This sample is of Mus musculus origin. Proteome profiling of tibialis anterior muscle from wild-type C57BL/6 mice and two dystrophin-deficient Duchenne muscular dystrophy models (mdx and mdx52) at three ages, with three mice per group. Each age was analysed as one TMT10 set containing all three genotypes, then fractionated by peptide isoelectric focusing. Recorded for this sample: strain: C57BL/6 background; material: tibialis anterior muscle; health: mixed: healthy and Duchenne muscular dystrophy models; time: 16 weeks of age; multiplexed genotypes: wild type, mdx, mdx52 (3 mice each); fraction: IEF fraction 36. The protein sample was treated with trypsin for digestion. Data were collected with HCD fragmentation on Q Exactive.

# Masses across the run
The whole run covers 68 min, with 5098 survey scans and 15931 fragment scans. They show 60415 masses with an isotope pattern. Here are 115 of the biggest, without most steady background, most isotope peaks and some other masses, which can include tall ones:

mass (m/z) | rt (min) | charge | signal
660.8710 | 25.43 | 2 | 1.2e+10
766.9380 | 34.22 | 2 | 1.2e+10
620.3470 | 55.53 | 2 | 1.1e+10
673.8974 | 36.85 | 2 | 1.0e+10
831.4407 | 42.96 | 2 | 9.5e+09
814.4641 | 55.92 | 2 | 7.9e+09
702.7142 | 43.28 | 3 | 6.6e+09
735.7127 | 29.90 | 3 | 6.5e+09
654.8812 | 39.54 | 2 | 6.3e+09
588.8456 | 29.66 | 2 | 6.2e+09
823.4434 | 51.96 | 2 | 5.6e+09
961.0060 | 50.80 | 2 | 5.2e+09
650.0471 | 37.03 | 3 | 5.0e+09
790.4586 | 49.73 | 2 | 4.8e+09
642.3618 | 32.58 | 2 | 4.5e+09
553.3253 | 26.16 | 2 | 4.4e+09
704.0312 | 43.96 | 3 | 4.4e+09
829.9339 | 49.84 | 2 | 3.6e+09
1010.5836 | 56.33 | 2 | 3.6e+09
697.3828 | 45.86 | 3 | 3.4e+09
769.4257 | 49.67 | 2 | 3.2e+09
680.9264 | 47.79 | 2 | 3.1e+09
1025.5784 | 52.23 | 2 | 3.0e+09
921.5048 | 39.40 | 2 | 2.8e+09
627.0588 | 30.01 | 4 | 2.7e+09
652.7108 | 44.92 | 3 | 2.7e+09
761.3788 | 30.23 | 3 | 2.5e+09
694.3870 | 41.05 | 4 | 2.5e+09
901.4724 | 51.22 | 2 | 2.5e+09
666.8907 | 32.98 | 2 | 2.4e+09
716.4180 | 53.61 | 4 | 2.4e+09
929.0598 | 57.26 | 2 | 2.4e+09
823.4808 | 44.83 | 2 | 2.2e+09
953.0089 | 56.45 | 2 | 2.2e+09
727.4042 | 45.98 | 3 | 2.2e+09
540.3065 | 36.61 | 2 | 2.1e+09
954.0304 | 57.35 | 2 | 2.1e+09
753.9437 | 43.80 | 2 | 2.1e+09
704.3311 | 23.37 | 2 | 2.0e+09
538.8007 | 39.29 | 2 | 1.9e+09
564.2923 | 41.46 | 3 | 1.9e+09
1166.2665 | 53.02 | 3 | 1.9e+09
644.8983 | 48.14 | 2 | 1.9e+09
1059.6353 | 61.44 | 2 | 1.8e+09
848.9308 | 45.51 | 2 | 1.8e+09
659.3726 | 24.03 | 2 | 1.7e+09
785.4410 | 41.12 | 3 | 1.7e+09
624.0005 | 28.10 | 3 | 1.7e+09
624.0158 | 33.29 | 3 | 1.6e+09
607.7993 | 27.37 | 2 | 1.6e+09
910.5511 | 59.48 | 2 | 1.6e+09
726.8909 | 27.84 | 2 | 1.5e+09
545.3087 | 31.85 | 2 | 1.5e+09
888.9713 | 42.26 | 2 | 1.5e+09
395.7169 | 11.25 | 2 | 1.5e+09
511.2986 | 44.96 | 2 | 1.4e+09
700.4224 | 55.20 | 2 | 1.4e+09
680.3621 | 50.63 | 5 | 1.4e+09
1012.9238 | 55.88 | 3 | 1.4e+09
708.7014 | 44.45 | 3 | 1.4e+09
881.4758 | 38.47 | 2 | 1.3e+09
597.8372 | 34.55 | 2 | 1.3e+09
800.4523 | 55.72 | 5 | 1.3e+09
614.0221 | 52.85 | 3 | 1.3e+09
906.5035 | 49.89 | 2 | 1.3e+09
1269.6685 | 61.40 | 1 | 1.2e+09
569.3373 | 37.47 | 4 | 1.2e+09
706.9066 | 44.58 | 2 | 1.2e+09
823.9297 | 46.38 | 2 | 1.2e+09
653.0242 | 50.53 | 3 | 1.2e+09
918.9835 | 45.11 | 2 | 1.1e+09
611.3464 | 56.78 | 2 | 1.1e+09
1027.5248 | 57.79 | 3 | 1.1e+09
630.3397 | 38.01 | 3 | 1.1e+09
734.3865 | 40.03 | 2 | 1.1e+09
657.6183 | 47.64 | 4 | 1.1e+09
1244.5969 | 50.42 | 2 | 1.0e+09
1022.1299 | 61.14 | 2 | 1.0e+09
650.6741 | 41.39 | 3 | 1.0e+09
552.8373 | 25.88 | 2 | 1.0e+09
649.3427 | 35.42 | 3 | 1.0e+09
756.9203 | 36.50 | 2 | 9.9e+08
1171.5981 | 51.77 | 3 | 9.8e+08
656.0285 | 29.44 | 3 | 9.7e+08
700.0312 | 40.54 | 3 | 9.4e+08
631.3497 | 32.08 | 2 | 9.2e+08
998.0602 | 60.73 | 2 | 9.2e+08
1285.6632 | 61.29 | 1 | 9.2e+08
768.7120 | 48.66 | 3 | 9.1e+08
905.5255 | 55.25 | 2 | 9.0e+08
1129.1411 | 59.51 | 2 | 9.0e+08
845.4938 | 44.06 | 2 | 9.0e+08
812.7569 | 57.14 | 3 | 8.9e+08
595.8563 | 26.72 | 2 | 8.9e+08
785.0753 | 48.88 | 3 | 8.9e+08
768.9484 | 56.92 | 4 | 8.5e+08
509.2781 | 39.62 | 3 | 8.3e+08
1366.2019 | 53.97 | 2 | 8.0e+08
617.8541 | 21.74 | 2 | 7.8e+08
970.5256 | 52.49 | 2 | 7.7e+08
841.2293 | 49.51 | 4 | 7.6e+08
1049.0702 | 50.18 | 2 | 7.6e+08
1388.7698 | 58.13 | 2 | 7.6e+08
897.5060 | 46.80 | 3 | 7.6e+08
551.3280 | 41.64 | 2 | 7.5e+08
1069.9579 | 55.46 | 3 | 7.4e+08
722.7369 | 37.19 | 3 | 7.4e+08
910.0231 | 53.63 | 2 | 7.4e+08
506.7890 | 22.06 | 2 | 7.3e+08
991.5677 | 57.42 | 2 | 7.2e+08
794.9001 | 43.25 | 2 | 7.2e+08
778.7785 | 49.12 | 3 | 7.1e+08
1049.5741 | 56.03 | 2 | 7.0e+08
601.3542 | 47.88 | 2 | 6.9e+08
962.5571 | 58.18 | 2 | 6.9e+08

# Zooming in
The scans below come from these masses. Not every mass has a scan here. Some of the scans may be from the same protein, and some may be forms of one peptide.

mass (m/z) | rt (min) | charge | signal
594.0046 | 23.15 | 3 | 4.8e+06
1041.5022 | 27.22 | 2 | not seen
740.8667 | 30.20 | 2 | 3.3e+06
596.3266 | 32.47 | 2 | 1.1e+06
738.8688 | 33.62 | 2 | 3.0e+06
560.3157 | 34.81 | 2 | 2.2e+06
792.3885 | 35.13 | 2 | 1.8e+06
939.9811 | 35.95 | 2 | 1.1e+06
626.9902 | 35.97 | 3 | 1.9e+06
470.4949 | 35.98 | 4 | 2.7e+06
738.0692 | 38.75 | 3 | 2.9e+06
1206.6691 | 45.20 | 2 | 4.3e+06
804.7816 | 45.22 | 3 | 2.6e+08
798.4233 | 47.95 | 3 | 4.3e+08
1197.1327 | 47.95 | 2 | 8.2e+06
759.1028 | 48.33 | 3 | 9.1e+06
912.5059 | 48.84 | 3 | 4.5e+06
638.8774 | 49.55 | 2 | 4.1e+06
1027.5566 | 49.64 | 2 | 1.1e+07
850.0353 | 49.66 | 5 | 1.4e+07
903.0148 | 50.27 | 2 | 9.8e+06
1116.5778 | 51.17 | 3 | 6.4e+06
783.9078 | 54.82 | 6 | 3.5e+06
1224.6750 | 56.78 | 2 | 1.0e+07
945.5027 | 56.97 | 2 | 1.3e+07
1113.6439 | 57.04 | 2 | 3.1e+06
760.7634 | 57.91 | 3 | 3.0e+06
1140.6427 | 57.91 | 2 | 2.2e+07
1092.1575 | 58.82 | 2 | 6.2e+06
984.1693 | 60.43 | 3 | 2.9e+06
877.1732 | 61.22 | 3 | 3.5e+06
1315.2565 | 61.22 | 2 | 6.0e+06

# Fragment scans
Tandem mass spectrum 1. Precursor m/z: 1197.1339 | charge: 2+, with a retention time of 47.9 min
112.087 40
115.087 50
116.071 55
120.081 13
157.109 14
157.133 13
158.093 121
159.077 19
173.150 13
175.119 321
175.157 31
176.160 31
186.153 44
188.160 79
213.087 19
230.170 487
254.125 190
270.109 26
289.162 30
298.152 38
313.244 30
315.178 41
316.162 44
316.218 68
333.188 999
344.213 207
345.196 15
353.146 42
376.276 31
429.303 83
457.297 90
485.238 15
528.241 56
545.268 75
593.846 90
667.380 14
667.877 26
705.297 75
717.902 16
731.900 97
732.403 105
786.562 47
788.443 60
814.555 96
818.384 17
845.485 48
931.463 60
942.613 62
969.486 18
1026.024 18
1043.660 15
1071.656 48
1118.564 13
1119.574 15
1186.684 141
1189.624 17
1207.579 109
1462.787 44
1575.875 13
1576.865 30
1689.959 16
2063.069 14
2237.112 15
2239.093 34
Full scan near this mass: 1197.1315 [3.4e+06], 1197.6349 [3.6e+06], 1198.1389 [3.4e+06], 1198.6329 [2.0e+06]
Interpreted peaks: 112.087 = Imm-R-17, 120.081 = Imm-F, 157.109 = y1-18, 158.093 = y1-17, 159.077 = int(GT), 175.119 = y1, 213.087 = int(PD), 230.170 = tag ion, 270.109 = int(PDG), 315.178 = y3-18, 316.162 = y3-17, 316.218 = a1, 333.188 = y3, 344.213 = b1, 429.303 = a2, 457.297 = b2, 528.241 = y5-17, 545.268 = y5, 705.297 = y6, 731.900 = b8^2+, 732.403 = b8^2+ iso1, 786.562 = a3, 788.443 = b9^2+, 814.555 = b3, 818.384 = y7, 931.463 = y8, 942.613 = b4, 1043.660 = a5, 1071.656 = b5, 1186.684 = b6, 1207.579 = y10, 1462.787 = b8, 1575.875 = b9
Candidate sequences: {"(tmt)-NLK(tmt)QEDFELLC(cam)PDGTR": "99%"}
Protein: Serotransferrin (Tf, Q921I1)

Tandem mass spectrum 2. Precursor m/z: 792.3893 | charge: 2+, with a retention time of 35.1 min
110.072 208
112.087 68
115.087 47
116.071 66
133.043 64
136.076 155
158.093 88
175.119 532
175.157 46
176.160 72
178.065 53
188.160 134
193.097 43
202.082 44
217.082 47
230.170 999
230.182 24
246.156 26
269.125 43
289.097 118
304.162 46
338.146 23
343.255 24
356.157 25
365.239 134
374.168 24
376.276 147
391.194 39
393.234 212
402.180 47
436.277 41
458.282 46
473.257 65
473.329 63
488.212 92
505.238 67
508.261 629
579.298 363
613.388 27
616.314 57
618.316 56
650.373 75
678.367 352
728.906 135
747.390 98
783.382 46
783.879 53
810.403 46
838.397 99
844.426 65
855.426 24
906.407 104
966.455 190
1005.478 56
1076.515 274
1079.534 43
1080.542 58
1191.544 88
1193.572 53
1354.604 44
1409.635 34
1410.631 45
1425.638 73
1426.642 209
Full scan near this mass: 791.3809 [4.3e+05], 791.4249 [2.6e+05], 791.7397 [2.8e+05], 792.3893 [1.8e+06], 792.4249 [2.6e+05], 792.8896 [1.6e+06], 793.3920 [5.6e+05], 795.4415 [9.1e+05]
Interpreted peaks: 112.087 = Imm-R-17, 133.043 = Imm-C(cam), 136.076 = Imm-Y, 158.093 = y1-17, 175.119 = y1, 202.082 = int(NS), 217.082 = int(SE), 230.170 = tag ion, 289.097 = int(C(cam)Q), 304.162 = y2, 365.239 = a1, 374.168 = y3-17, 391.194 = y3, 393.234 = b1, 402.180 = int(C(cam)QI), 488.212 = y4-17, 505.238 = y4, 508.261 = b2, 579.298 = b3, 618.316 = y5, 650.373 = a4, 678.367 = b4, 783.382 = precursor-18^2+, 783.879 = precursor-17^2+, 810.403 = a5, 838.397 = b5, 906.407 = y7, 966.455 = b6, 1005.478 = y8, 1076.515 = y9, 1079.534 = b7, 1191.544 = y10, 1193.572 = b8
Candidate sequences: {"(tmt)-YDAVC(cam)QINSER": "99%"}
Protein: Dystonin (Dst, Q91ZU6)

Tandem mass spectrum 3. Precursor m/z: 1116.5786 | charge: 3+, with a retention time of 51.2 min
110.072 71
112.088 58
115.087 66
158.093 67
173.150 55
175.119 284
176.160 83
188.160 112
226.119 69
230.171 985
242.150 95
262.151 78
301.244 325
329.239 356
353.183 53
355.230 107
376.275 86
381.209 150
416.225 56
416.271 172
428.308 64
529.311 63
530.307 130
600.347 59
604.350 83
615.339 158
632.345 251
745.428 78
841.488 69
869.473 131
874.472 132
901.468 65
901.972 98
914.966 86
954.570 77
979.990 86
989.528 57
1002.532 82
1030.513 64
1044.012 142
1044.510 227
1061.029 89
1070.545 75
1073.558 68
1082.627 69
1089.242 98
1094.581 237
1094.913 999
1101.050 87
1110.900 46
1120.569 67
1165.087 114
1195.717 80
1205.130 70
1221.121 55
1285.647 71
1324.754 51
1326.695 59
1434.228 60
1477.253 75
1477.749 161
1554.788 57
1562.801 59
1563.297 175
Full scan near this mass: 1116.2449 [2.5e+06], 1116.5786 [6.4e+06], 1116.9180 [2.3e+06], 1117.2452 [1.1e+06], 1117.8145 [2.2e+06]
Interpreted peaks: 112.088 = Imm-R-17, 158.093 = y1-17, 175.119 = y1, 230.171 = tag ion, 262.151 = y2, 301.244 = a1, 329.239 = b1, 416.225 = y4-64, 416.271 = b2, 529.311 = y5-64, 600.347 = y6-64, 604.350 = a4, 615.339 = b9^2+, 632.345 = b4, 745.428 = b5, 841.488 = y8-64, 874.472 = b6, 914.966 = b15^2+, 954.570 = y9-64, 1002.532 = b7, 1044.012 = b17^2+, 1044.510 = b17^2+ iso1, 1082.627 = y10-64, 1094.581 = precursor-64^3+, 1094.913 = precursor-64^3+ iso1, 1195.717 = y11-64, 1221.121 = b20^2+, 1324.754 = y12-64
Candidate sequences: {"(tmt)-VSSELEQARPQTSGEEELQLQLALAM(ox)SR with an M+2 precursor": "70%", "(tmt)-VSSELEQARPQTSGEEELQLQ(deam)LALAM(ox)SR with an M+1 precursor": "10%"}
Deamidation and a 13C precursor both add about 1 Da.
Protein: Epsin-2 (Epn2, Q8CHU3)

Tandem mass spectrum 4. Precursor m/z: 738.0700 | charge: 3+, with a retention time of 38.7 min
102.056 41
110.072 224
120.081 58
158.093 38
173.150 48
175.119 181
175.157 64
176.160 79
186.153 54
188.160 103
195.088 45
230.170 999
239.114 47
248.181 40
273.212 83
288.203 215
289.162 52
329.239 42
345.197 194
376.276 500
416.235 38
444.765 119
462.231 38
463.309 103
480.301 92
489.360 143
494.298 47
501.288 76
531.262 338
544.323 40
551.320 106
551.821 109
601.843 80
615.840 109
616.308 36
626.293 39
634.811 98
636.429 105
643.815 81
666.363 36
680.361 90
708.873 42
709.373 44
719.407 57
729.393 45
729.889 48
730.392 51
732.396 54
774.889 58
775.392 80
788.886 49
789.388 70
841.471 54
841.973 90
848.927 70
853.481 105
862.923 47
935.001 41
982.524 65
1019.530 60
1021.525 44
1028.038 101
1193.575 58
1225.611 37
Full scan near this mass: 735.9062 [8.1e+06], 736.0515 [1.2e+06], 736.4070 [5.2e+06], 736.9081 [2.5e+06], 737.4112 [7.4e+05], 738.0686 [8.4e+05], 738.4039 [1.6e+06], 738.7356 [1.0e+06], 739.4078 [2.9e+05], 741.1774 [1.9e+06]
Interpreted peaks: 102.056 = Imm-E, 120.081 = Imm-F, 230.170 = tag ion, 345.197 = b1, 376.276 = y1, 416.235 = b2, 444.765 = b4^2+, 489.360 = y2, 494.298 = b5^2+, 531.262 = b3, 551.320 = b6^2+, 551.821 = b6^2+ iso1, 615.840 = b7^2+, 636.429 = y3, 680.361 = b8^2+, 708.873 = b9^2+, 709.373 = b9^2+ iso1, 732.396 = precursor-17^3+, 788.886 = b10^2+, 789.388 = b10^2+ iso1, 841.471 = y10^2+, 841.973 = y10^2+ iso1, 853.481 = y5, 982.524 = y6, 1225.611 = y8
Candidate sequences: {"(tmt)-DADK(tmt)VNEEGC(cam)FIK(tmt)": "99%"}
Protein: Tetraspanin-6 (Tspan6, O70401)

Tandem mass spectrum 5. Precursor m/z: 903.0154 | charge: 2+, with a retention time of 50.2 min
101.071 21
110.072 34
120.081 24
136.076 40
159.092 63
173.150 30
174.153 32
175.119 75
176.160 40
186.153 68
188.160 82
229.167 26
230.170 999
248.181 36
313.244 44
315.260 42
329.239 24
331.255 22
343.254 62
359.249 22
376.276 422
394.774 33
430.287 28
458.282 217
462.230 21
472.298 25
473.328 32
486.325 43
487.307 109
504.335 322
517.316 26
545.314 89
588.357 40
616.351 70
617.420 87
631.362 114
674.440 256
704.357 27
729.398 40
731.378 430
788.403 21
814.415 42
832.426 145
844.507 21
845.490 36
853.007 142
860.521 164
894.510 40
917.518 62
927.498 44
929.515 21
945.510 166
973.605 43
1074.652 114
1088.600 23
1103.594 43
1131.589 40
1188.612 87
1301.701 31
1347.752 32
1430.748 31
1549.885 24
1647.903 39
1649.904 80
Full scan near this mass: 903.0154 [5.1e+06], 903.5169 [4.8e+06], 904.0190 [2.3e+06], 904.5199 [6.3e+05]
Interpreted peaks: 101.071 = Imm-Q, 159.092 = Imm-W, 230.170 = tag ion, 359.249 = y1-17, 376.276 = y1, 430.287 = a1, 458.282 = b1, 486.325 = y2-18, 487.307 = y6^2+, 504.335 = y2, 517.316 = a2, 545.314 = b2, 588.357 = a3, 616.351 = b3, 617.420 = y3, 674.440 = y4, 731.378 = b4, 814.415 = b5-18, 832.426 = b5, 860.521 = y5, 894.510 = precursor-17^2+, 917.518 = a6, 927.498 = b6-18, 945.510 = b6, 973.605 = y6, 1074.652 = y7, 1103.594 = a7, 1131.589 = b7, 1188.612 = b8, 1301.701 = b9, 1347.752 = y10
Candidate sequences: {"(tmt)-K(succ)SADTLWGIQK(tmt)": "90%"}
Protein: L-lactate dehydrogenase A chain (Ldha, P06151)

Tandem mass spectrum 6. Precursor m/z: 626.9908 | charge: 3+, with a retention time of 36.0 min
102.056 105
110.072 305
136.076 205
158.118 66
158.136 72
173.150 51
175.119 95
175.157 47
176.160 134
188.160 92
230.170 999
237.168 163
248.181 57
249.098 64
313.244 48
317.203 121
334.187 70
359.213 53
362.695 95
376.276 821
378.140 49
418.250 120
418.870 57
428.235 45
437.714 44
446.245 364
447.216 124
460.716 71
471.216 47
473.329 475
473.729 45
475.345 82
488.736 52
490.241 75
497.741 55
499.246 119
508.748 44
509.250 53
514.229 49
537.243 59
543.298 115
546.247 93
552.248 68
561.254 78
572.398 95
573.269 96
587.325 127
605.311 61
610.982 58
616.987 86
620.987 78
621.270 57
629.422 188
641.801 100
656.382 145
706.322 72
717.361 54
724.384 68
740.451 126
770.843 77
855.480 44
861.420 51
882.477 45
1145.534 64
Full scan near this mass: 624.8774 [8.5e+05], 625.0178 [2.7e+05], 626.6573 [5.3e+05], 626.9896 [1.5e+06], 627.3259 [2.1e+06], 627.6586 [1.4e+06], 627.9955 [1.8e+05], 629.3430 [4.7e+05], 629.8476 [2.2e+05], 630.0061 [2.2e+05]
Interpreted peaks: 102.056 = Imm-E, 230.170 = tag ion, 317.203 = b1, 376.276 = y1, 418.250 = a2, 428.235 = b2-18, 446.245 = b2, 447.216 = y6-17^2+, 475.345 = y2, 490.241 = y7-18^2+, 499.246 = y7^2+, 543.298 = b3, 572.398 = y3, 620.987 = precursor-18^3+, 629.422 = y4, 656.382 = b4, 717.361 = y11^2+, 882.477 = b6
Candidate sequences: {"(tmt)-SEPIPESNEGPVK(tmt) + a calcium ion in place of two protons (+37.947 Da) (site open)": "90%"}
Protein: Protein disulfide-isomerase A3 (Pdia3, P27773)

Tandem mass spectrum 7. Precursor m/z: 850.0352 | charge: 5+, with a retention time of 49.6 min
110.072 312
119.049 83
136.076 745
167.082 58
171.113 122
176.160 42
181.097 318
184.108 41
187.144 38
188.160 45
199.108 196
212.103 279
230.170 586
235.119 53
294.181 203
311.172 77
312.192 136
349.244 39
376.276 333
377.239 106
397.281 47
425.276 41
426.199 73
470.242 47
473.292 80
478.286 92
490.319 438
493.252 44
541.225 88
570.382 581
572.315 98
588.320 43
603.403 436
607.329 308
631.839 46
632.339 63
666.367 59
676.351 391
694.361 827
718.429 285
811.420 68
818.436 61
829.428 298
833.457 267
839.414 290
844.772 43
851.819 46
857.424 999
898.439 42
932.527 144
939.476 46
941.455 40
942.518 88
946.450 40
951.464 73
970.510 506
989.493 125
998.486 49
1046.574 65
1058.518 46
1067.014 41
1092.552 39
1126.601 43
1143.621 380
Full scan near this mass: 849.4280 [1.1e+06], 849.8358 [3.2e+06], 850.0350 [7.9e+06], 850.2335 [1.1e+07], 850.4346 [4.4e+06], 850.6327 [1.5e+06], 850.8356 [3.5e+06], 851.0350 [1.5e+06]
Interpreted peaks: 110.072 = Imm-H, 136.076 = Imm-Y, 171.113 = int(LG), 181.097 = int(PT-18), 184.108 = int(PN-28), 199.108 = int(PT), 212.103 = int(PN), 230.170 = tag ion, 235.119 = int(HP), 294.181 = int(IPT-18), 311.172 = int(PNV), 312.192 = int(IPT), 349.244 = a1, 376.276 = y1, 377.239 = b1, 425.276 = int(IPTI), 426.199 = int(PNVD), 473.292 = y2-17, 478.286 = b2, 490.319 = y2, 541.225 = int(PNVDD), 572.315 = y8^2+, 588.320 = int(DK(tmt)D), 603.403 = y3, 607.329 = b3, 631.839 = y9-18^2+, 632.339 = y9-18^2+ iso1, 666.367 = a4, 676.351 = b4-18, 694.361 = b4, 718.429 = y4, 818.436 = y13^2+, 829.428 = a5, 833.457 = y5, 839.414 = b5-18, 857.424 = b5, 932.527 = y6, 942.518 = a6, 970.510 = b6, 1046.574 = y7, 1092.552 = y25^3+, 1126.601 = y8-17, 1143.621 = y8
Candidate sequences: {"(tmt)-FTESYIPTIIC(cam)SHEDK(tmt)DDLGANHPNVDDINK(tmt) with an M+1 precursor": "98%"}
Protein: Protein phosphatase 1 regulatory subunit 3A (Ppp1r3a, Q99MR9)

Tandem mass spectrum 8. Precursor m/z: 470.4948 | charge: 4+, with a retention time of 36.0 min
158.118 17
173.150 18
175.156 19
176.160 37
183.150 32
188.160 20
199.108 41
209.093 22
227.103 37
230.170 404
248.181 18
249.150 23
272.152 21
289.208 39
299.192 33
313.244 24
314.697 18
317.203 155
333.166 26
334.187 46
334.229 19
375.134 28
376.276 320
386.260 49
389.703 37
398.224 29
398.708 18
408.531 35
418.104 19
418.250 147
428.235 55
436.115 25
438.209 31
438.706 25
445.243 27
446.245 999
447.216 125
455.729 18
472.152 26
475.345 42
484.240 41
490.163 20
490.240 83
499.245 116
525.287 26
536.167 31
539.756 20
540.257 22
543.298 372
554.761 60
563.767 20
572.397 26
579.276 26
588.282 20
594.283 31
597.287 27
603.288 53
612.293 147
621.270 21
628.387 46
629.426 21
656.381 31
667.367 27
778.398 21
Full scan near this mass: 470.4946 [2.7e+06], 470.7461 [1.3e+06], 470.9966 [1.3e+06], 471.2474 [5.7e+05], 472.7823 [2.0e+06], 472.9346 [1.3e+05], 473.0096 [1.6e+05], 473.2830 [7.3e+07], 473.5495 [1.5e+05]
The same neutral mass and time as scan 6, whose b2, b3, b4, y2, y3, y4 and y7^2+ recur. So it is probably the same peptide, although on its own this scan gives no match.
Interpreted peaks: none
Candidate sequences: unassigned

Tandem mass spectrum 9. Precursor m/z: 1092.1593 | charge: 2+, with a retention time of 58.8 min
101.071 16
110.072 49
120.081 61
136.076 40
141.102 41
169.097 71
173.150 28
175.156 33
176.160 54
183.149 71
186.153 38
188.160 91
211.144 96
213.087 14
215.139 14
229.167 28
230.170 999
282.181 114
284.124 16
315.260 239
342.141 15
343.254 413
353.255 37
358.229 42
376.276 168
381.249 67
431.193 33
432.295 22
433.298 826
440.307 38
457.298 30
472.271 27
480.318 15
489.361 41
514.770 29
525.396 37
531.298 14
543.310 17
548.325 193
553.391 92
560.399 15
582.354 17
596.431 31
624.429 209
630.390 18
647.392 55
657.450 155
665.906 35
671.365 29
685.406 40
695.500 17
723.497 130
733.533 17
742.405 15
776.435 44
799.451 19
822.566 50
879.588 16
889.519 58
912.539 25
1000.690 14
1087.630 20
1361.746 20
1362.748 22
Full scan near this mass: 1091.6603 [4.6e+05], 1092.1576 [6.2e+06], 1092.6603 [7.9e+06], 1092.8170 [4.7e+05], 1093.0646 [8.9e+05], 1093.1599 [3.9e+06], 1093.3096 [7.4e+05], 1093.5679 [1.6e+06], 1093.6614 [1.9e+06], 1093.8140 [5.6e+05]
Interpreted peaks: 183.149 = int(PL-28), 211.144 = int(PL), 215.139 = int(TI), 230.170 = tag ion, 282.181 = int(PLA), 315.260 = a1, 343.254 = b1, 376.276 = y1, 381.249 = int(PLAV), 433.298 = y2, 440.307 = b2, 480.318 = int(PLAVV), 525.396 = a3, 531.298 = y3-17, 548.325 = y3, 553.391 = b3, 596.431 = a4, 624.429 = b4, 647.392 = y4, 695.500 = a5, 723.497 = b5, 776.435 = y5, 822.566 = b6, 879.588 = b7, 889.519 = y6, 1361.746 = y11, 1362.748 = y11 iso1
Candidate sequences: {"(tmt)-LPLAVVGSNTIIEVN(deam)GK(tmt)": "99%"}
Protein: Septin-7 (Septin7, O55131)

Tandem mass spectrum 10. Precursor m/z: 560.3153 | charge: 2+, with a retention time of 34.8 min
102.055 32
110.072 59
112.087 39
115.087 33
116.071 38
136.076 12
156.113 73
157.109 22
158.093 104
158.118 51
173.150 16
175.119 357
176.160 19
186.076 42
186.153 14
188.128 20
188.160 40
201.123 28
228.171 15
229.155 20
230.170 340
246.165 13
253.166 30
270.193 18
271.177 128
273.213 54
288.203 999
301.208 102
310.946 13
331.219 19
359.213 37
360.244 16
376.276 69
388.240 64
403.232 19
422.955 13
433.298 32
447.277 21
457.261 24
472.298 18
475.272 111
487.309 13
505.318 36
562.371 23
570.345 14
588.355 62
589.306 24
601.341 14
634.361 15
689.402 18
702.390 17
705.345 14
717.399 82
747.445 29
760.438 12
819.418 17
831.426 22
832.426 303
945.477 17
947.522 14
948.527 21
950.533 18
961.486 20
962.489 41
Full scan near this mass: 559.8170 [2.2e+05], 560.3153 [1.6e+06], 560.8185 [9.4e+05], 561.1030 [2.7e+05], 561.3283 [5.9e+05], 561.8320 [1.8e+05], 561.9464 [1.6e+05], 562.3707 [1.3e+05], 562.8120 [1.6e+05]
Interpreted peaks: 102.055 = Imm-E, 112.087 = Imm-R-17, 157.109 = y1-18, 158.093 = y1-17, 175.119 = y1, 201.123 = int(SL), 230.170 = tag ion, 270.193 = y2-18, 271.177 = y2-17, 273.213 = a1, 288.203 = y2, 301.208 = b1, 360.244 = a2, 388.240 = b2, 403.232 = y3, 447.277 = a3, 457.261 = b3-18, 475.272 = b3, 570.345 = b4-18, 588.355 = b4, 689.402 = a5, 717.399 = b5, 819.418 = y7, 832.426 = b6
Candidate sequences: {"(tmt)-ASSLEDLR": "90%"}
Protein: 28S rRNA (cytosine-C(5))-methyltransferase (Nsun5, Q8K4F6)

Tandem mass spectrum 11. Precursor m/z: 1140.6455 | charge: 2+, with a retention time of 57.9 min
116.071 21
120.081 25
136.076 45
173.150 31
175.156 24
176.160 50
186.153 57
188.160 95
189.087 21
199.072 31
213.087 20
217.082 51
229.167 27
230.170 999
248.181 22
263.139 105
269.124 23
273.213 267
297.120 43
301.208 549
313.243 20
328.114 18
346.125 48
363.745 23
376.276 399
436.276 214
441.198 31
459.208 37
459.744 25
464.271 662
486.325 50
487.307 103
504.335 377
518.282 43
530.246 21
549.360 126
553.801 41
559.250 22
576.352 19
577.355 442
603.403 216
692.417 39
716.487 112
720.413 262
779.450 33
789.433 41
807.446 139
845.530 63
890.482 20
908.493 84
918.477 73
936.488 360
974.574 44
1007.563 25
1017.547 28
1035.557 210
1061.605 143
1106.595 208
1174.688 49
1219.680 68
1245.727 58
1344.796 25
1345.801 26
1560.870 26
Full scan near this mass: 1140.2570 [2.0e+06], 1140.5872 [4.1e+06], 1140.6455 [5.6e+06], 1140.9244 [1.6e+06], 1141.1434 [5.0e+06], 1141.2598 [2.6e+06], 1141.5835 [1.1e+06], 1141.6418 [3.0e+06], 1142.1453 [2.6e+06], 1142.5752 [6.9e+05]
Interpreted peaks: 136.076 = Imm-Y, 189.087 = int(SE-28), 199.072 = int(SE-18), 217.082 = int(SE), 230.170 = tag ion, 273.213 = a1, 301.208 = b1, 328.114 = int(SEE-18), 346.125 = int(SEE), 376.276 = y1, 436.276 = a2, 459.208 = int(E(me)SEV), 464.271 = b2, 486.325 = y2-18, 487.307 = y2-17, 504.335 = y2, 549.360 = a3, 577.355 = b3, 603.403 = y3, 692.417 = a4, 716.487 = y4, 720.413 = b4, 779.450 = a5, 789.433 = b5-18, 807.446 = b5, 845.530 = y5, 908.493 = a6, 918.477 = b6-18, 936.488 = b6, 974.574 = y6, 1007.563 = a7, 1017.547 = b7-18, 1035.557 = b7, 1061.605 = y7, 1106.595 = b8, 1174.688 = y8, 1219.680 = b9, 1245.727 = y9, 1344.796 = y10, 1345.801 = y10 iso1, 1560.870 = y12
Candidate sequences: {"(tmt)-AYLE(me)SEVAISEELVQK(tmt)": "90%"}
Protein: Reticulon-4 (Rtn4, Q99P72)

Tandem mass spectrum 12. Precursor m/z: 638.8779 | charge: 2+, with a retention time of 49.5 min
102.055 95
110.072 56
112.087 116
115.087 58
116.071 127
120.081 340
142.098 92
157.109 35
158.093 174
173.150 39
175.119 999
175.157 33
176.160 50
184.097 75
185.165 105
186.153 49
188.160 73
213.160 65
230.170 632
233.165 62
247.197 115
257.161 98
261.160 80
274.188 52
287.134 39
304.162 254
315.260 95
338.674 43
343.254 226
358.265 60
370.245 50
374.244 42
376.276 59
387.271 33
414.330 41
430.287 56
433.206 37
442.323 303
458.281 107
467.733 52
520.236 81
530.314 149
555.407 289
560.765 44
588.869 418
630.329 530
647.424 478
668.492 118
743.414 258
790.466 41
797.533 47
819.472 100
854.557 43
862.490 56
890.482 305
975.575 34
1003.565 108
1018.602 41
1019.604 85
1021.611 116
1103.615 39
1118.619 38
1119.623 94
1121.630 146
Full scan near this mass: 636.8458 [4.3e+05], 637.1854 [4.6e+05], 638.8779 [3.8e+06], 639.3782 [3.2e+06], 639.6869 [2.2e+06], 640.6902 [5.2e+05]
Interpreted peaks: 112.087 = Imm-R-17, 120.081 = Imm-F, 157.109 = y1-18, 158.093 = y1-17, 175.119 = y1, 185.165 = int(LV-28), 213.160 = int(LV), 230.170 = tag ion, 233.165 = int(IF-28), 257.161 = y2-17, 261.160 = int(IF), 274.188 = y2, 370.245 = y3-17, 374.244 = int(IFL), 387.271 = y3, 430.287 = a1, 433.206 = int(GDIF), 458.281 = b1, 630.329 = b3, 647.424 = y5, 743.414 = b4, 819.472 = y7, 862.490 = a5, 890.482 = b5, 975.575 = a6, 1003.565 = b6
Candidate sequences: {"(tmt)-K(succ)GDIFLVR": "90%"}
Protein: Transitional endoplasmic reticulum ATPase (Vcp, Q01853)

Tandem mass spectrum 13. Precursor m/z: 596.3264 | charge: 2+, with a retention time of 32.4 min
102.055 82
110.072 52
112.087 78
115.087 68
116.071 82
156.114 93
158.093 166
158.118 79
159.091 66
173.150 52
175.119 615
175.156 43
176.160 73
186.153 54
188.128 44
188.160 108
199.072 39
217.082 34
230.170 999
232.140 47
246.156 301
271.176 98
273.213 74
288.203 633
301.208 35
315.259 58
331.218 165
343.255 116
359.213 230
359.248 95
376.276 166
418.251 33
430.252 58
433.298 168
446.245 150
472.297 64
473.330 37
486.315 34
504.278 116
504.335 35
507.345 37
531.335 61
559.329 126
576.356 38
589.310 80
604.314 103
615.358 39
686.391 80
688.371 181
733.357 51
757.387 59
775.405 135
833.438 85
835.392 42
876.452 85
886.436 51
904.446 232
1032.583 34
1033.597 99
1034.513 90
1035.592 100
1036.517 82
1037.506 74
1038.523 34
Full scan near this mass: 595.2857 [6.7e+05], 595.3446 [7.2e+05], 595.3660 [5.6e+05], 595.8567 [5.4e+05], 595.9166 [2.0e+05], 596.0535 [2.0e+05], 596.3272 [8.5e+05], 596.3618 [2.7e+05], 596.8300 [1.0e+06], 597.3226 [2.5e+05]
Interpreted peaks: 102.055 = Imm-E, 112.087 = Imm-R-17, 158.093 = y1-17, 175.119 = y1, 199.072 = int(ES-18), 217.082 = int(ES), 230.170 = tag ion, 271.176 = y2-17, 288.203 = y2, 331.218 = a1, 359.213 = b1, 418.251 = a2, 446.245 = b2, 504.278 = y4, 531.335 = a3, 559.329 = b3, 688.371 = b4, 757.387 = b5-18, 775.405 = b5, 833.438 = y7, 876.452 = a6, 886.436 = b6-18, 904.446 = b6
Candidate sequences: {"(tmt)-ESIESEIR": "99%"}
Protein: Transitional endoplasmic reticulum ATPase (Vcp, Q01853)

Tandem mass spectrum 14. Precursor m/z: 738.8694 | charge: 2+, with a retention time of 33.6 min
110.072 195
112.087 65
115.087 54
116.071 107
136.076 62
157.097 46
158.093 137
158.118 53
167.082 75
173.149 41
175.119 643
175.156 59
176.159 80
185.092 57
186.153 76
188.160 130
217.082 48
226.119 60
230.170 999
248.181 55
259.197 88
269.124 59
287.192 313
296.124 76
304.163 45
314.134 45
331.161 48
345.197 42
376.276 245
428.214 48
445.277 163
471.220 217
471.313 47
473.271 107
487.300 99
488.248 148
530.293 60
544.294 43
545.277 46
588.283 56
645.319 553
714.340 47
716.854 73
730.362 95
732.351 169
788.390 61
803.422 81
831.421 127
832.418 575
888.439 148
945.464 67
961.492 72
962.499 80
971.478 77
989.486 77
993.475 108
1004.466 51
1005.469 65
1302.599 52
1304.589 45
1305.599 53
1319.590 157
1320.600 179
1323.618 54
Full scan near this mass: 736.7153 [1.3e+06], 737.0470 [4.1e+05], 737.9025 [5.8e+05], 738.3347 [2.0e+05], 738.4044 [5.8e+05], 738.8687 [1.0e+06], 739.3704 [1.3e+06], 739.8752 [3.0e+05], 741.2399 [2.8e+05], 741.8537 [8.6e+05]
Interpreted peaks: 112.087 = Imm-R-17, 157.097 = int(VG), 158.093 = y1-17, 167.082 = int(PS-18), 175.119 = y1, 185.092 = int(PS), 217.082 = int(SE), 230.170 = tag ion, 259.197 = a1, 287.192 = b1, 296.124 = int(PSE-18), 304.163 = y2, 314.134 = int(PSE), 445.277 = a2, 471.220 = y4-17, 473.271 = b2, 488.248 = y4, 530.293 = b3, 645.319 = b4, 714.340 = b5-18, 730.362 = precursor-17^2+, 732.351 = b5, 803.422 = a6, 831.421 = b6, 832.418 = y8, 888.439 = b7, 961.492 = a8, 962.499 = a8 iso1, 971.478 = b8-18, 989.486 = b8, 1004.466 = y10
Candidate sequences: {"(tmt)-GWGDSVGTPSER": "99%"}
Protein: Lysophosphatidylserine lipase ABHD12 (Abhd12, Q99LR1)

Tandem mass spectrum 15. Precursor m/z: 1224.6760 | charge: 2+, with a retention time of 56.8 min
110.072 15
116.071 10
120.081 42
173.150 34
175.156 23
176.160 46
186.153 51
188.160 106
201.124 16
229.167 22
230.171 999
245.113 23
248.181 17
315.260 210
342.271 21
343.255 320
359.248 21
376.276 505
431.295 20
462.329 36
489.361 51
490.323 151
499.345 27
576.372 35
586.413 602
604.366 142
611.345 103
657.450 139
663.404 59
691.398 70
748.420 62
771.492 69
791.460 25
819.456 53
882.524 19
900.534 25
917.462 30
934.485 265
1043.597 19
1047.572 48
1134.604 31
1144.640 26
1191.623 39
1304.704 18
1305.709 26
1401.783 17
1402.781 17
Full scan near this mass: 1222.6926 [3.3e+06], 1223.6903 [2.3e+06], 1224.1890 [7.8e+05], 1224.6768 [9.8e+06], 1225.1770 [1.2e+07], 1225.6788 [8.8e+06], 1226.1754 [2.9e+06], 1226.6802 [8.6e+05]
Interpreted peaks: 120.081 = Imm-F, 201.124 = int(LS), 230.171 = tag ion, 245.113 = int(TE(me)), 315.260 = a1, 343.255 = b1, 359.248 = y1-17, 376.276 = y1, 462.329 = a2, 489.361 = y2, 490.323 = b2, 576.372 = a3, 586.413 = y3, 604.366 = b3, 657.450 = y4, 663.404 = a4, 691.398 = b4, 748.420 = b5, 771.492 = y5, 791.460 = a6, 819.456 = b6, 882.524 = y6-18, 900.534 = y6, 917.462 = b7-17, 934.485 = b7, 1043.597 = y7, 1047.572 = b8, 1134.604 = b9, 1144.640 = y8, 1191.623 = b10, 1304.704 = b11, 1305.709 = b11 iso1, 1401.783 = y11, 1402.781 = y11 iso1
Candidate sequences: {"(tmt)-IFNSGADLSGITE(me)ENAPLK(tmt)": "90%"}
Protein: Alpha-1-antitrypsin 1-5 (Serpina1e, Q00898)

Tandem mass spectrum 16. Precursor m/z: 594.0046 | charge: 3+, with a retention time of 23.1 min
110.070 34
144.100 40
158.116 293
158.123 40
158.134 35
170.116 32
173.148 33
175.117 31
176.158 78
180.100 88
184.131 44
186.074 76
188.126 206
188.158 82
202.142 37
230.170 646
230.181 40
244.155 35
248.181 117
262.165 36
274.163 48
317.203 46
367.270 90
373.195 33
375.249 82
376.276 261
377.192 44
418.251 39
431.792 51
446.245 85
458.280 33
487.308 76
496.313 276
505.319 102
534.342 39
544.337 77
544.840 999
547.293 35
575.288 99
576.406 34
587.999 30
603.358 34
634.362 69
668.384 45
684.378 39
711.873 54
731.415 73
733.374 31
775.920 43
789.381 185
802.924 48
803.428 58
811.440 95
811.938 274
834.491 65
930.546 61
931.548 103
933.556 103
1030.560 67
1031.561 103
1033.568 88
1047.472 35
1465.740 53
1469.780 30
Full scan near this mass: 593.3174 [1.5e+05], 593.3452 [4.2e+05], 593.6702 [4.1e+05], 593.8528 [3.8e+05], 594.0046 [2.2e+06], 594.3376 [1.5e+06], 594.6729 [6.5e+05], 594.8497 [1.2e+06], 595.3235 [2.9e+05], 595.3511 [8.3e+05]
Interpreted peaks: 230.170 = tag ion, 317.203 = b1, 367.270 = y2^2+, 376.276 = y1, 418.251 = a2, 431.792 = y3^2+, 446.245 = b2, 487.308 = y4-18^2+, 496.313 = y4^2+, 547.293 = a3, 575.288 = b3, 587.999 = precursor-18^3+, 603.358 = y6^2+, 789.381 = b5, 1047.472 = b7
Candidate sequences: {"(tmt)-SEEVDEEK(tmt)K(tmt)": "99%"}
Protein: Tyrosine-protein kinase BAZ1B (Baz1b, Q9Z277)

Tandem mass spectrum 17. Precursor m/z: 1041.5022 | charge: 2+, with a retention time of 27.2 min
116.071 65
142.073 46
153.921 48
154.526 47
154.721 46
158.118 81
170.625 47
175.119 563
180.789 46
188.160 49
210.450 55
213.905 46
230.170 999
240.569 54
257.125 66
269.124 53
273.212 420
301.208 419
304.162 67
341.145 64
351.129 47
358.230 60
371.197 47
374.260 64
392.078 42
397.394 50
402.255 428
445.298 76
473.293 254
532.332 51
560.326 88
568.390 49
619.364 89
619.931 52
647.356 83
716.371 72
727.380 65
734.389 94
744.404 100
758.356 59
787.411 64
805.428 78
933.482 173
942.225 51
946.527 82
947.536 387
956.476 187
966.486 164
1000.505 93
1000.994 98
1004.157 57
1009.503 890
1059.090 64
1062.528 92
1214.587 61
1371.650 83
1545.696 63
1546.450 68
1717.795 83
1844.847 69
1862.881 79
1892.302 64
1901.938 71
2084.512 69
Interpreted peaks: 175.119 = y1, 230.170 = tag ion, 273.212 = a1, 301.208 = b1, 304.162 = y2, 374.260 = a2, 402.255 = b2, 445.298 = a3, 473.293 = b3, 532.332 = a4, 560.326 = b4, 619.364 = a5, 647.356 = b5, 727.380 = y6-17, 734.389 = b6, 744.404 = y6, 787.411 = b7-18, 805.428 = b7, 933.482 = b8, 956.476 = y8-64, 1009.503 = precursor-64^2+, 1062.528 = b9, 1371.650 = y12-64, 1717.795 = y16-64
Candidate sequences: {"(tmt)-ATASSSAQEM(ox)EQQLAER": "99%"}
Protein: COP9 signalosome complex subunit 7b (Cops7b, Q8BV13)

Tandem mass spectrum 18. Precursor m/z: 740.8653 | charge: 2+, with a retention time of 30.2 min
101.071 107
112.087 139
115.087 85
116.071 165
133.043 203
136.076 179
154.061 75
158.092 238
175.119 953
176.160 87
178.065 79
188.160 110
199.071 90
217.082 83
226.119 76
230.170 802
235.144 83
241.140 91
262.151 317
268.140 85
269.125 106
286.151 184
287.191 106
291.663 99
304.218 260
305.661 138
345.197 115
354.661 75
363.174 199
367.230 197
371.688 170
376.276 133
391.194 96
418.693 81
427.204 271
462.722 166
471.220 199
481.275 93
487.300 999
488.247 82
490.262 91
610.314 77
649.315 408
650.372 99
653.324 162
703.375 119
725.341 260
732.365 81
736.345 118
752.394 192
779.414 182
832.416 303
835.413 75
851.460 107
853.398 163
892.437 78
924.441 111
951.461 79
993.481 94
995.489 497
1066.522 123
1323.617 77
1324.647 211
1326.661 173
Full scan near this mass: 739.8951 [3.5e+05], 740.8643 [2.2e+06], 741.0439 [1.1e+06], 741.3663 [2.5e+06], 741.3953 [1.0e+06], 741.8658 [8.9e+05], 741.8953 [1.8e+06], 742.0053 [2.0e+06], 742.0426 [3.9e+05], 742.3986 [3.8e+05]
Relative to scan 14, this peptide measures about 3.99 Da heavier. Recurring here: that scan's b1, y1, y4 and y8. Moved by the same mass: that scan's b4 to 649.315, b5 to 736.345, b6 to 835.413, b7 to 892.437, b8 to 993.481.
Interpreted peaks: 112.087 = Imm-R-17, 158.092 = y1-17, 175.119 = y1, 230.170 = tag ion, 286.151 = y2-18, 287.191 = b1, 391.194 = y3, 471.220 = y4-17, 488.247 = y4, 649.315 = b4, 736.345 = b5, 832.416 = y8, 835.413 = b6, 892.437 = b7, 993.481 = b8
Candidate sequences: {"(tmt)-GW(kyn)GDSVGTPSER": "85%"}
Protein: Lysophosphatidylserine lipase ABHD12 (Abhd12, Q99LR1)

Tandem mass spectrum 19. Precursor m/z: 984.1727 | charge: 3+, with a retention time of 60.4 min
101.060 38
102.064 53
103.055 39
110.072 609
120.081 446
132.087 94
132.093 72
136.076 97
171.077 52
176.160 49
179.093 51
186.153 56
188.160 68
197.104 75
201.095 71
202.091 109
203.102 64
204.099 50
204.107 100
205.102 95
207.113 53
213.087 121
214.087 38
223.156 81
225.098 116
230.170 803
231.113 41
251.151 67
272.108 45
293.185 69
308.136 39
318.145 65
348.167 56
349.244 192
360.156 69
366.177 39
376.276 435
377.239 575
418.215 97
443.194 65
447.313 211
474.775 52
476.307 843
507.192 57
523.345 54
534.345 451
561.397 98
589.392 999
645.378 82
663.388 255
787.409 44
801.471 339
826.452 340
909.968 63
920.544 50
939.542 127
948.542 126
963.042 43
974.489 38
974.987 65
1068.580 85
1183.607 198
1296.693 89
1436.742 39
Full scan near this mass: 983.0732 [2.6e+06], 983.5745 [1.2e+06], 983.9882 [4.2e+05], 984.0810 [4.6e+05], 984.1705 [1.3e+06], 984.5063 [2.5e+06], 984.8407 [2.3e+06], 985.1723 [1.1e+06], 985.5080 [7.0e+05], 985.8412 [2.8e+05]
Interpreted peaks: 110.072 = Imm-H, 120.081 = Imm-F, 136.076 = Imm-Y, 197.104 = int(SH-28), 213.087 = int(PD), 223.156 = int(HI-28), 225.098 = int(SH), 230.170 = tag ion, 251.151 = int(HI), 349.244 = a1, 360.156 = int(PDF), 366.177 = int(HID), 376.276 = y1, 377.239 = b1, 447.313 = y2, 476.307 = b2, 507.192 = int(PDFM(ox)), 534.345 = y3, 561.397 = a3, 589.392 = b3, 645.378 = y4-18, 663.388 = y4, 801.471 = b5, 826.452 = y5, 920.544 = a6, 939.542 = y6, 948.542 = b6, 1068.580 = y7, 1183.607 = y8, 1296.693 = y9
Candidate sequences: {"(tmt)-FVIPDFM(ox)SFTSHIDELYESAK(tmt)": "99%"}
Protein: Glutaminase kidney isoform, mitochondrial (Gls, D3Z7P3)

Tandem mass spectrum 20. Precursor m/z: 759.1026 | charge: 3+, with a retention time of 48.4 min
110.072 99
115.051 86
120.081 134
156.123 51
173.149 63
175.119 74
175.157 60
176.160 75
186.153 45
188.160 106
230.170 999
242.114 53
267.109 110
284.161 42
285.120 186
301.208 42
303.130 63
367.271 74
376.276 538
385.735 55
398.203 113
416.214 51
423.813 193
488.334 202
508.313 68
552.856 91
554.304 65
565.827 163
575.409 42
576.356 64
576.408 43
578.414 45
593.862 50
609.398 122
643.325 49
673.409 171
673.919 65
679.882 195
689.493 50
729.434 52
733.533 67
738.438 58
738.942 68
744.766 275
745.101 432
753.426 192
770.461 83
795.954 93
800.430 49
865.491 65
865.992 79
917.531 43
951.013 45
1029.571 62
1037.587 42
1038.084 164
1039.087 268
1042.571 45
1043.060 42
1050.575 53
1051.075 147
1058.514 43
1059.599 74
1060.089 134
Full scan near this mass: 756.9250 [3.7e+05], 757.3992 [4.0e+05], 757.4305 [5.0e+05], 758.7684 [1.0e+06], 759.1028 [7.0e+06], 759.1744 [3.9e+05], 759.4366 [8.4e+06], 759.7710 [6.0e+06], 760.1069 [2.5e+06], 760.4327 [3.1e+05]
Interpreted peaks: 120.081 = Imm-F, 230.170 = tag ion, 301.208 = b1, 376.276 = y1, 385.735 = y5^2+, 508.313 = b5^2+, 565.827 = b6^2+, 576.356 = y3, 673.409 = y4, 679.882 = b8^2+, 770.461 = y5, 917.531 = y6
Candidate sequences: {"(tmt)-ALEK(tmt)DDLDFPPGE(me)K(tmt)": "90%"}
Protein: SH3 and cysteine-rich domain-containing protein 3 (Stac3, Q8BZ71)

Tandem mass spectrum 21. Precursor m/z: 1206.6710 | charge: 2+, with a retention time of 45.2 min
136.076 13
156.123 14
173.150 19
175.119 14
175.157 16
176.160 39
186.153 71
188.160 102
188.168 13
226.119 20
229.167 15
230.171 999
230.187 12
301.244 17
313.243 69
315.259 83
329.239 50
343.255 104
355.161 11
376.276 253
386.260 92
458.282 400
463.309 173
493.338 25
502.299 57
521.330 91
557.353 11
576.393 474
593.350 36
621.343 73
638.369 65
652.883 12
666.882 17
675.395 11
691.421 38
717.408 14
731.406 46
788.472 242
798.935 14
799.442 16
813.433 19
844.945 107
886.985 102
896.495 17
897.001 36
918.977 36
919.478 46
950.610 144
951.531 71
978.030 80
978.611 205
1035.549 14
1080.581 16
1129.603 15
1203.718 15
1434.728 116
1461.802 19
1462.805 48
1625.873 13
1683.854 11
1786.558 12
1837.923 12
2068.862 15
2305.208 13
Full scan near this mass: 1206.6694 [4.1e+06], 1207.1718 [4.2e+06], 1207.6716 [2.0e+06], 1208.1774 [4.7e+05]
Interpreted peaks: 136.076 = Imm-Y, 226.119 = int(PQ), 230.171 = tag ion, 315.259 = a1, 343.255 = b1, 355.161 = int(PQE), 376.276 = y1, 458.282 = b2, 463.309 = y2, 521.330 = int(YK(tmt)), 576.393 = y3, 593.350 = a3, 621.343 = b3, 666.882 = b7^2+, 691.421 = y4, 731.406 = b8^2+, 788.472 = y5, 896.495 = y11^2+, 918.977 = b11^2+, 919.478 = b11^2+ iso1, 950.610 = a4, 951.531 = y6, 978.030 = y12^2+, 978.611 = b4, 1035.549 = y13^2+, 1080.581 = y7, 1203.718 = b6, 1434.728 = y10, 1461.802 = b8
Candidate sequences: {"(tmt)-LN(deam)YK(tmt)PQEEYPDLSK(tmt)": "99%"}
Protein: Creatine kinase M-type (Ckm, P07310)

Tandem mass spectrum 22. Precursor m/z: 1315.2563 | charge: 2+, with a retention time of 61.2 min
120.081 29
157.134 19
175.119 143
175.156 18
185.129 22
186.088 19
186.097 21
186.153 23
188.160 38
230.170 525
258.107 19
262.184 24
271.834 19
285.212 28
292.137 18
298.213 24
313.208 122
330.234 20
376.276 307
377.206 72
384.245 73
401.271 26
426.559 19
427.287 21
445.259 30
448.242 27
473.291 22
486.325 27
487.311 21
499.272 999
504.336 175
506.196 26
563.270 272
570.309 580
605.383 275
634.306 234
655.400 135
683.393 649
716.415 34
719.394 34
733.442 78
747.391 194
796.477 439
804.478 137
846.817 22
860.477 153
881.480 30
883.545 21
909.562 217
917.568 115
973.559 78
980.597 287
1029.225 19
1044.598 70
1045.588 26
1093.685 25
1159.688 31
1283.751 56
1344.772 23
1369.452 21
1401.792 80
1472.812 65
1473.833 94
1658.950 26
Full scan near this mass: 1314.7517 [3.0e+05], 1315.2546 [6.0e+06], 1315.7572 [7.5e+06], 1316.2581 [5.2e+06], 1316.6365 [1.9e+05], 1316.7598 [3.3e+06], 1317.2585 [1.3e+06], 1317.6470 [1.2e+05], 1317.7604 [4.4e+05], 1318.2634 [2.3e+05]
Interpreted peaks: 186.088 = int(AGG), 230.170 = tag ion, 258.107 = int(ADA), 298.213 = int(AII), 376.276 = y1, 377.206 = b1, 384.245 = b2-64, 448.242 = b2, 486.325 = y2-18, 487.311 = y2-17, 499.272 = b3-64, 504.336 = y2, 563.270 = b3, 570.309 = b4-64, 605.383 = y3, 634.306 = b4, 683.393 = b5-64, 716.415 = y4-17, 719.394 = a5, 733.442 = y4, 747.391 = b5, 796.477 = b6-64, 804.478 = y5, 860.477 = b6, 909.562 = b7-64, 917.568 = y6, 973.559 = b7, 980.597 = b8-64, 1044.598 = b8, 1093.685 = b9-64, 1159.688 = y8, 1344.772 = y10, 1401.792 = y11
Candidate sequences: {"(tmt)-M(ox)ADAIILAIAGGQELLAQTQK(tmt)": "99%"}
Protein: Protein transport protein Sec31A (Sec31a, Q3UPL0)

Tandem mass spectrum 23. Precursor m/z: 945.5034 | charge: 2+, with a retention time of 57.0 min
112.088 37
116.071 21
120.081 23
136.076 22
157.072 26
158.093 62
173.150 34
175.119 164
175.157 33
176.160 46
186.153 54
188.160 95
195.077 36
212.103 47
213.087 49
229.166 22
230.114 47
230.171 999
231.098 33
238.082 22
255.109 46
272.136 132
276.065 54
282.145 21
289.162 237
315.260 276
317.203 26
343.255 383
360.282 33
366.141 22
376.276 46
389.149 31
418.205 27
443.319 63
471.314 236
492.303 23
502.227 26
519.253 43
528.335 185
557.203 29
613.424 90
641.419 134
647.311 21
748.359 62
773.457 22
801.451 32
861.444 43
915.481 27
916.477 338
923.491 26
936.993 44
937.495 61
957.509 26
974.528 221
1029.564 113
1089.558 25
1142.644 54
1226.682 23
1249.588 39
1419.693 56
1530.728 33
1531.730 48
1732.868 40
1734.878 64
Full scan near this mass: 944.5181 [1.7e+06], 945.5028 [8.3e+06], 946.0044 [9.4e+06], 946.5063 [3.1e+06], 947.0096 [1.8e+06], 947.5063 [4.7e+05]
Interpreted peaks: 112.088 = Imm-R-17, 158.093 = y1-17, 175.119 = y1, 212.103 = int(TQ-18), 213.087 = int(TE-18), 230.114 = int(TQ), 230.171 = tag ion, 231.098 = int(TE), 272.136 = y2-17, 276.065 = int(C(cam)D), 289.162 = y2, 315.260 = a1, 343.255 = b1, 389.149 = int(LC(cam)D), 418.205 = y3, 443.319 = a2, 471.314 = b2, 502.227 = y4-17, 519.253 = y4, 528.335 = b3, 613.424 = a4, 641.419 = b4, 647.311 = y5, 748.359 = y6, 773.457 = a5, 801.451 = b5, 861.444 = y7, 916.477 = b6, 936.993 = precursor-17^2+, 937.495 = precursor-17^2+ iso1, 957.509 = y8-17, 974.528 = y8, 1029.564 = b7, 1089.558 = y9, 1142.644 = b8, 1249.588 = y10, 1419.693 = y12, 1530.728 = y13-17, 1531.730 = y13-17 iso1
Candidate sequences: {"(tmt)-LQGLC(cam)DLLTQTENR": "99%"}
Protein: Dystonin (Dst, Q91ZU6)

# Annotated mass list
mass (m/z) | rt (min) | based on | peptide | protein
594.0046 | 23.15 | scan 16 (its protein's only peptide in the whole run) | (tmt)-SEEVDEEK(tmt)K(tmt) | Baz1b (rests on one peptide)
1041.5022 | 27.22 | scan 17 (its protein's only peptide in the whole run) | (tmt)-ATASSSAQEM(ox)EQQLAER | Cops7b (rests on one peptide)
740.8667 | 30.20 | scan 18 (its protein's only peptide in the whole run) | (tmt)-GW(kyn)GDSVGTPSER | Abhd12 (rests on one peptide)
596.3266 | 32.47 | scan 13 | (tmt)-ESIESEIR | Vcp
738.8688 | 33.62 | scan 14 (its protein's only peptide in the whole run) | (tmt)-GWGDSVGTPSER | Abhd12 (rests on one peptide)
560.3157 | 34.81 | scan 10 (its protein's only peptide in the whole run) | (tmt)-ASSLEDLR | Nsun5 (rests on one peptide)
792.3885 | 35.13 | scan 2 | (tmt)-YDAVC(cam)QINSER | Dst
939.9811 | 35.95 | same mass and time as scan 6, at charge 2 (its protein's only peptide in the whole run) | (tmt)-SEPIPESNEGPVK(tmt) with a calcium ion in place of two protons (+37.947 Da); the site is not settled | Pdia3 (rests on one peptide)
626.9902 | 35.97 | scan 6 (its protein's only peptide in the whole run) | (tmt)-SEPIPESNEGPVK(tmt) with a calcium ion in place of two protons (+37.947 Da) (unlocalised) | Pdia3 (rests on one peptide)
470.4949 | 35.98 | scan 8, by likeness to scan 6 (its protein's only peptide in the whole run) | (tmt)-SEPIPESNEGPVK(tmt) + a calcium ion in place of two protons (+37.947 Da) (site open) | Pdia3 (rests on one peptide)
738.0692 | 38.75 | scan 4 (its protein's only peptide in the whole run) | (tmt)-DADK(tmt)VNEEGC(cam)FIK(tmt) | Tspan6 (rests on one peptide)
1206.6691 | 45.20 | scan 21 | (tmt)-LN(deam)YK(tmt)PQEEYPDLSK(tmt) | Ckm
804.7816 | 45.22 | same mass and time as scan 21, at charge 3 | (tmt)-LN(deam)YK(tmt)PQEEYPDLSK(tmt) | Ckm
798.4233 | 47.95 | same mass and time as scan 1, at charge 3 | (tmt)-NLK(tmt)QEDFELLC(cam)PDGTR | Tf
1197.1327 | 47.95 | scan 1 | (tmt)-NLK(tmt)QEDFELLC(cam)PDGTR | Tf
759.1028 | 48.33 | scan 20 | (tmt)-ALEK(tmt)DDLDFPPGE(me)K(tmt) | Stac3
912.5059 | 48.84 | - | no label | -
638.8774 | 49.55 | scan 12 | (tmt)-K(succ)GDIFLVR | Vcp
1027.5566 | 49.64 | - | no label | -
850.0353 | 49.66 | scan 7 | (tmt)-FTESYIPTIIC(cam)SHEDK(tmt)DDLGANHPNVDDINK(tmt) with an M+1 precursor | Ppp1r3a
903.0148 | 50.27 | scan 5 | (tmt)-K(succ)SADTLWGIQK(tmt) | Ldha
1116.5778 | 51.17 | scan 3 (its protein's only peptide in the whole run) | (tmt)-VSSELEQARPQTSGEEELQLQLALAM(ox)SR with an M+2 precursor (uncertain) | Epn2 (rests on one peptide)
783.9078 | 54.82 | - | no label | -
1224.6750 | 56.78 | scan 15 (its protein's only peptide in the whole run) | (tmt)-IFNSGADLSGITE(me)ENAPLK(tmt) | Serpina1e (rests on one peptide)
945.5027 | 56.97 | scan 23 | (tmt)-LQGLC(cam)DLLTQTENR | Dst
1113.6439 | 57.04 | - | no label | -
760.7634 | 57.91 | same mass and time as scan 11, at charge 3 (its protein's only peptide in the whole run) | (tmt)-AYLE(me)SEVAISEELVQK(tmt) | Rtn4 (rests on one peptide)
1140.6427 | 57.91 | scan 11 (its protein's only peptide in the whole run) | (tmt)-AYLE(me)SEVAISEELVQK(tmt) | Rtn4 (rests on one peptide)
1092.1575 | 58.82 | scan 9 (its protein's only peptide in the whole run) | (tmt)-LPLAVVGSNTIIEVN(deam)GK(tmt) | Septin7 (rests on one peptide)
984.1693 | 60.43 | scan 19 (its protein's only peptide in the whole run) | (tmt)-FVIPDFM(ox)SFTSHIDELYESAK(tmt) | Gls (rests on one peptide)
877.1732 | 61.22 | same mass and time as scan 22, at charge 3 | (tmt)-M(ox)ADAIILAIAGGQELLAQTQK(tmt) | Sec31a
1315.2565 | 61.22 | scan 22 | (tmt)-M(ox)ADAIILAIAGGQELLAQTQK(tmt) | Sec31a

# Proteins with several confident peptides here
- Scans 2 and 23: 2 peptides of Dystonin (Dst, Q91ZU6). These scans cover residues 3575-3588 and 5740-5750 of its 7393 residues.
- Scans 12 and 13: 2 peptides of Transitional endoplasmic reticulum ATPase (Vcp, Q01853). These scans cover residues 148-155 and 701-708 of its 806 residues.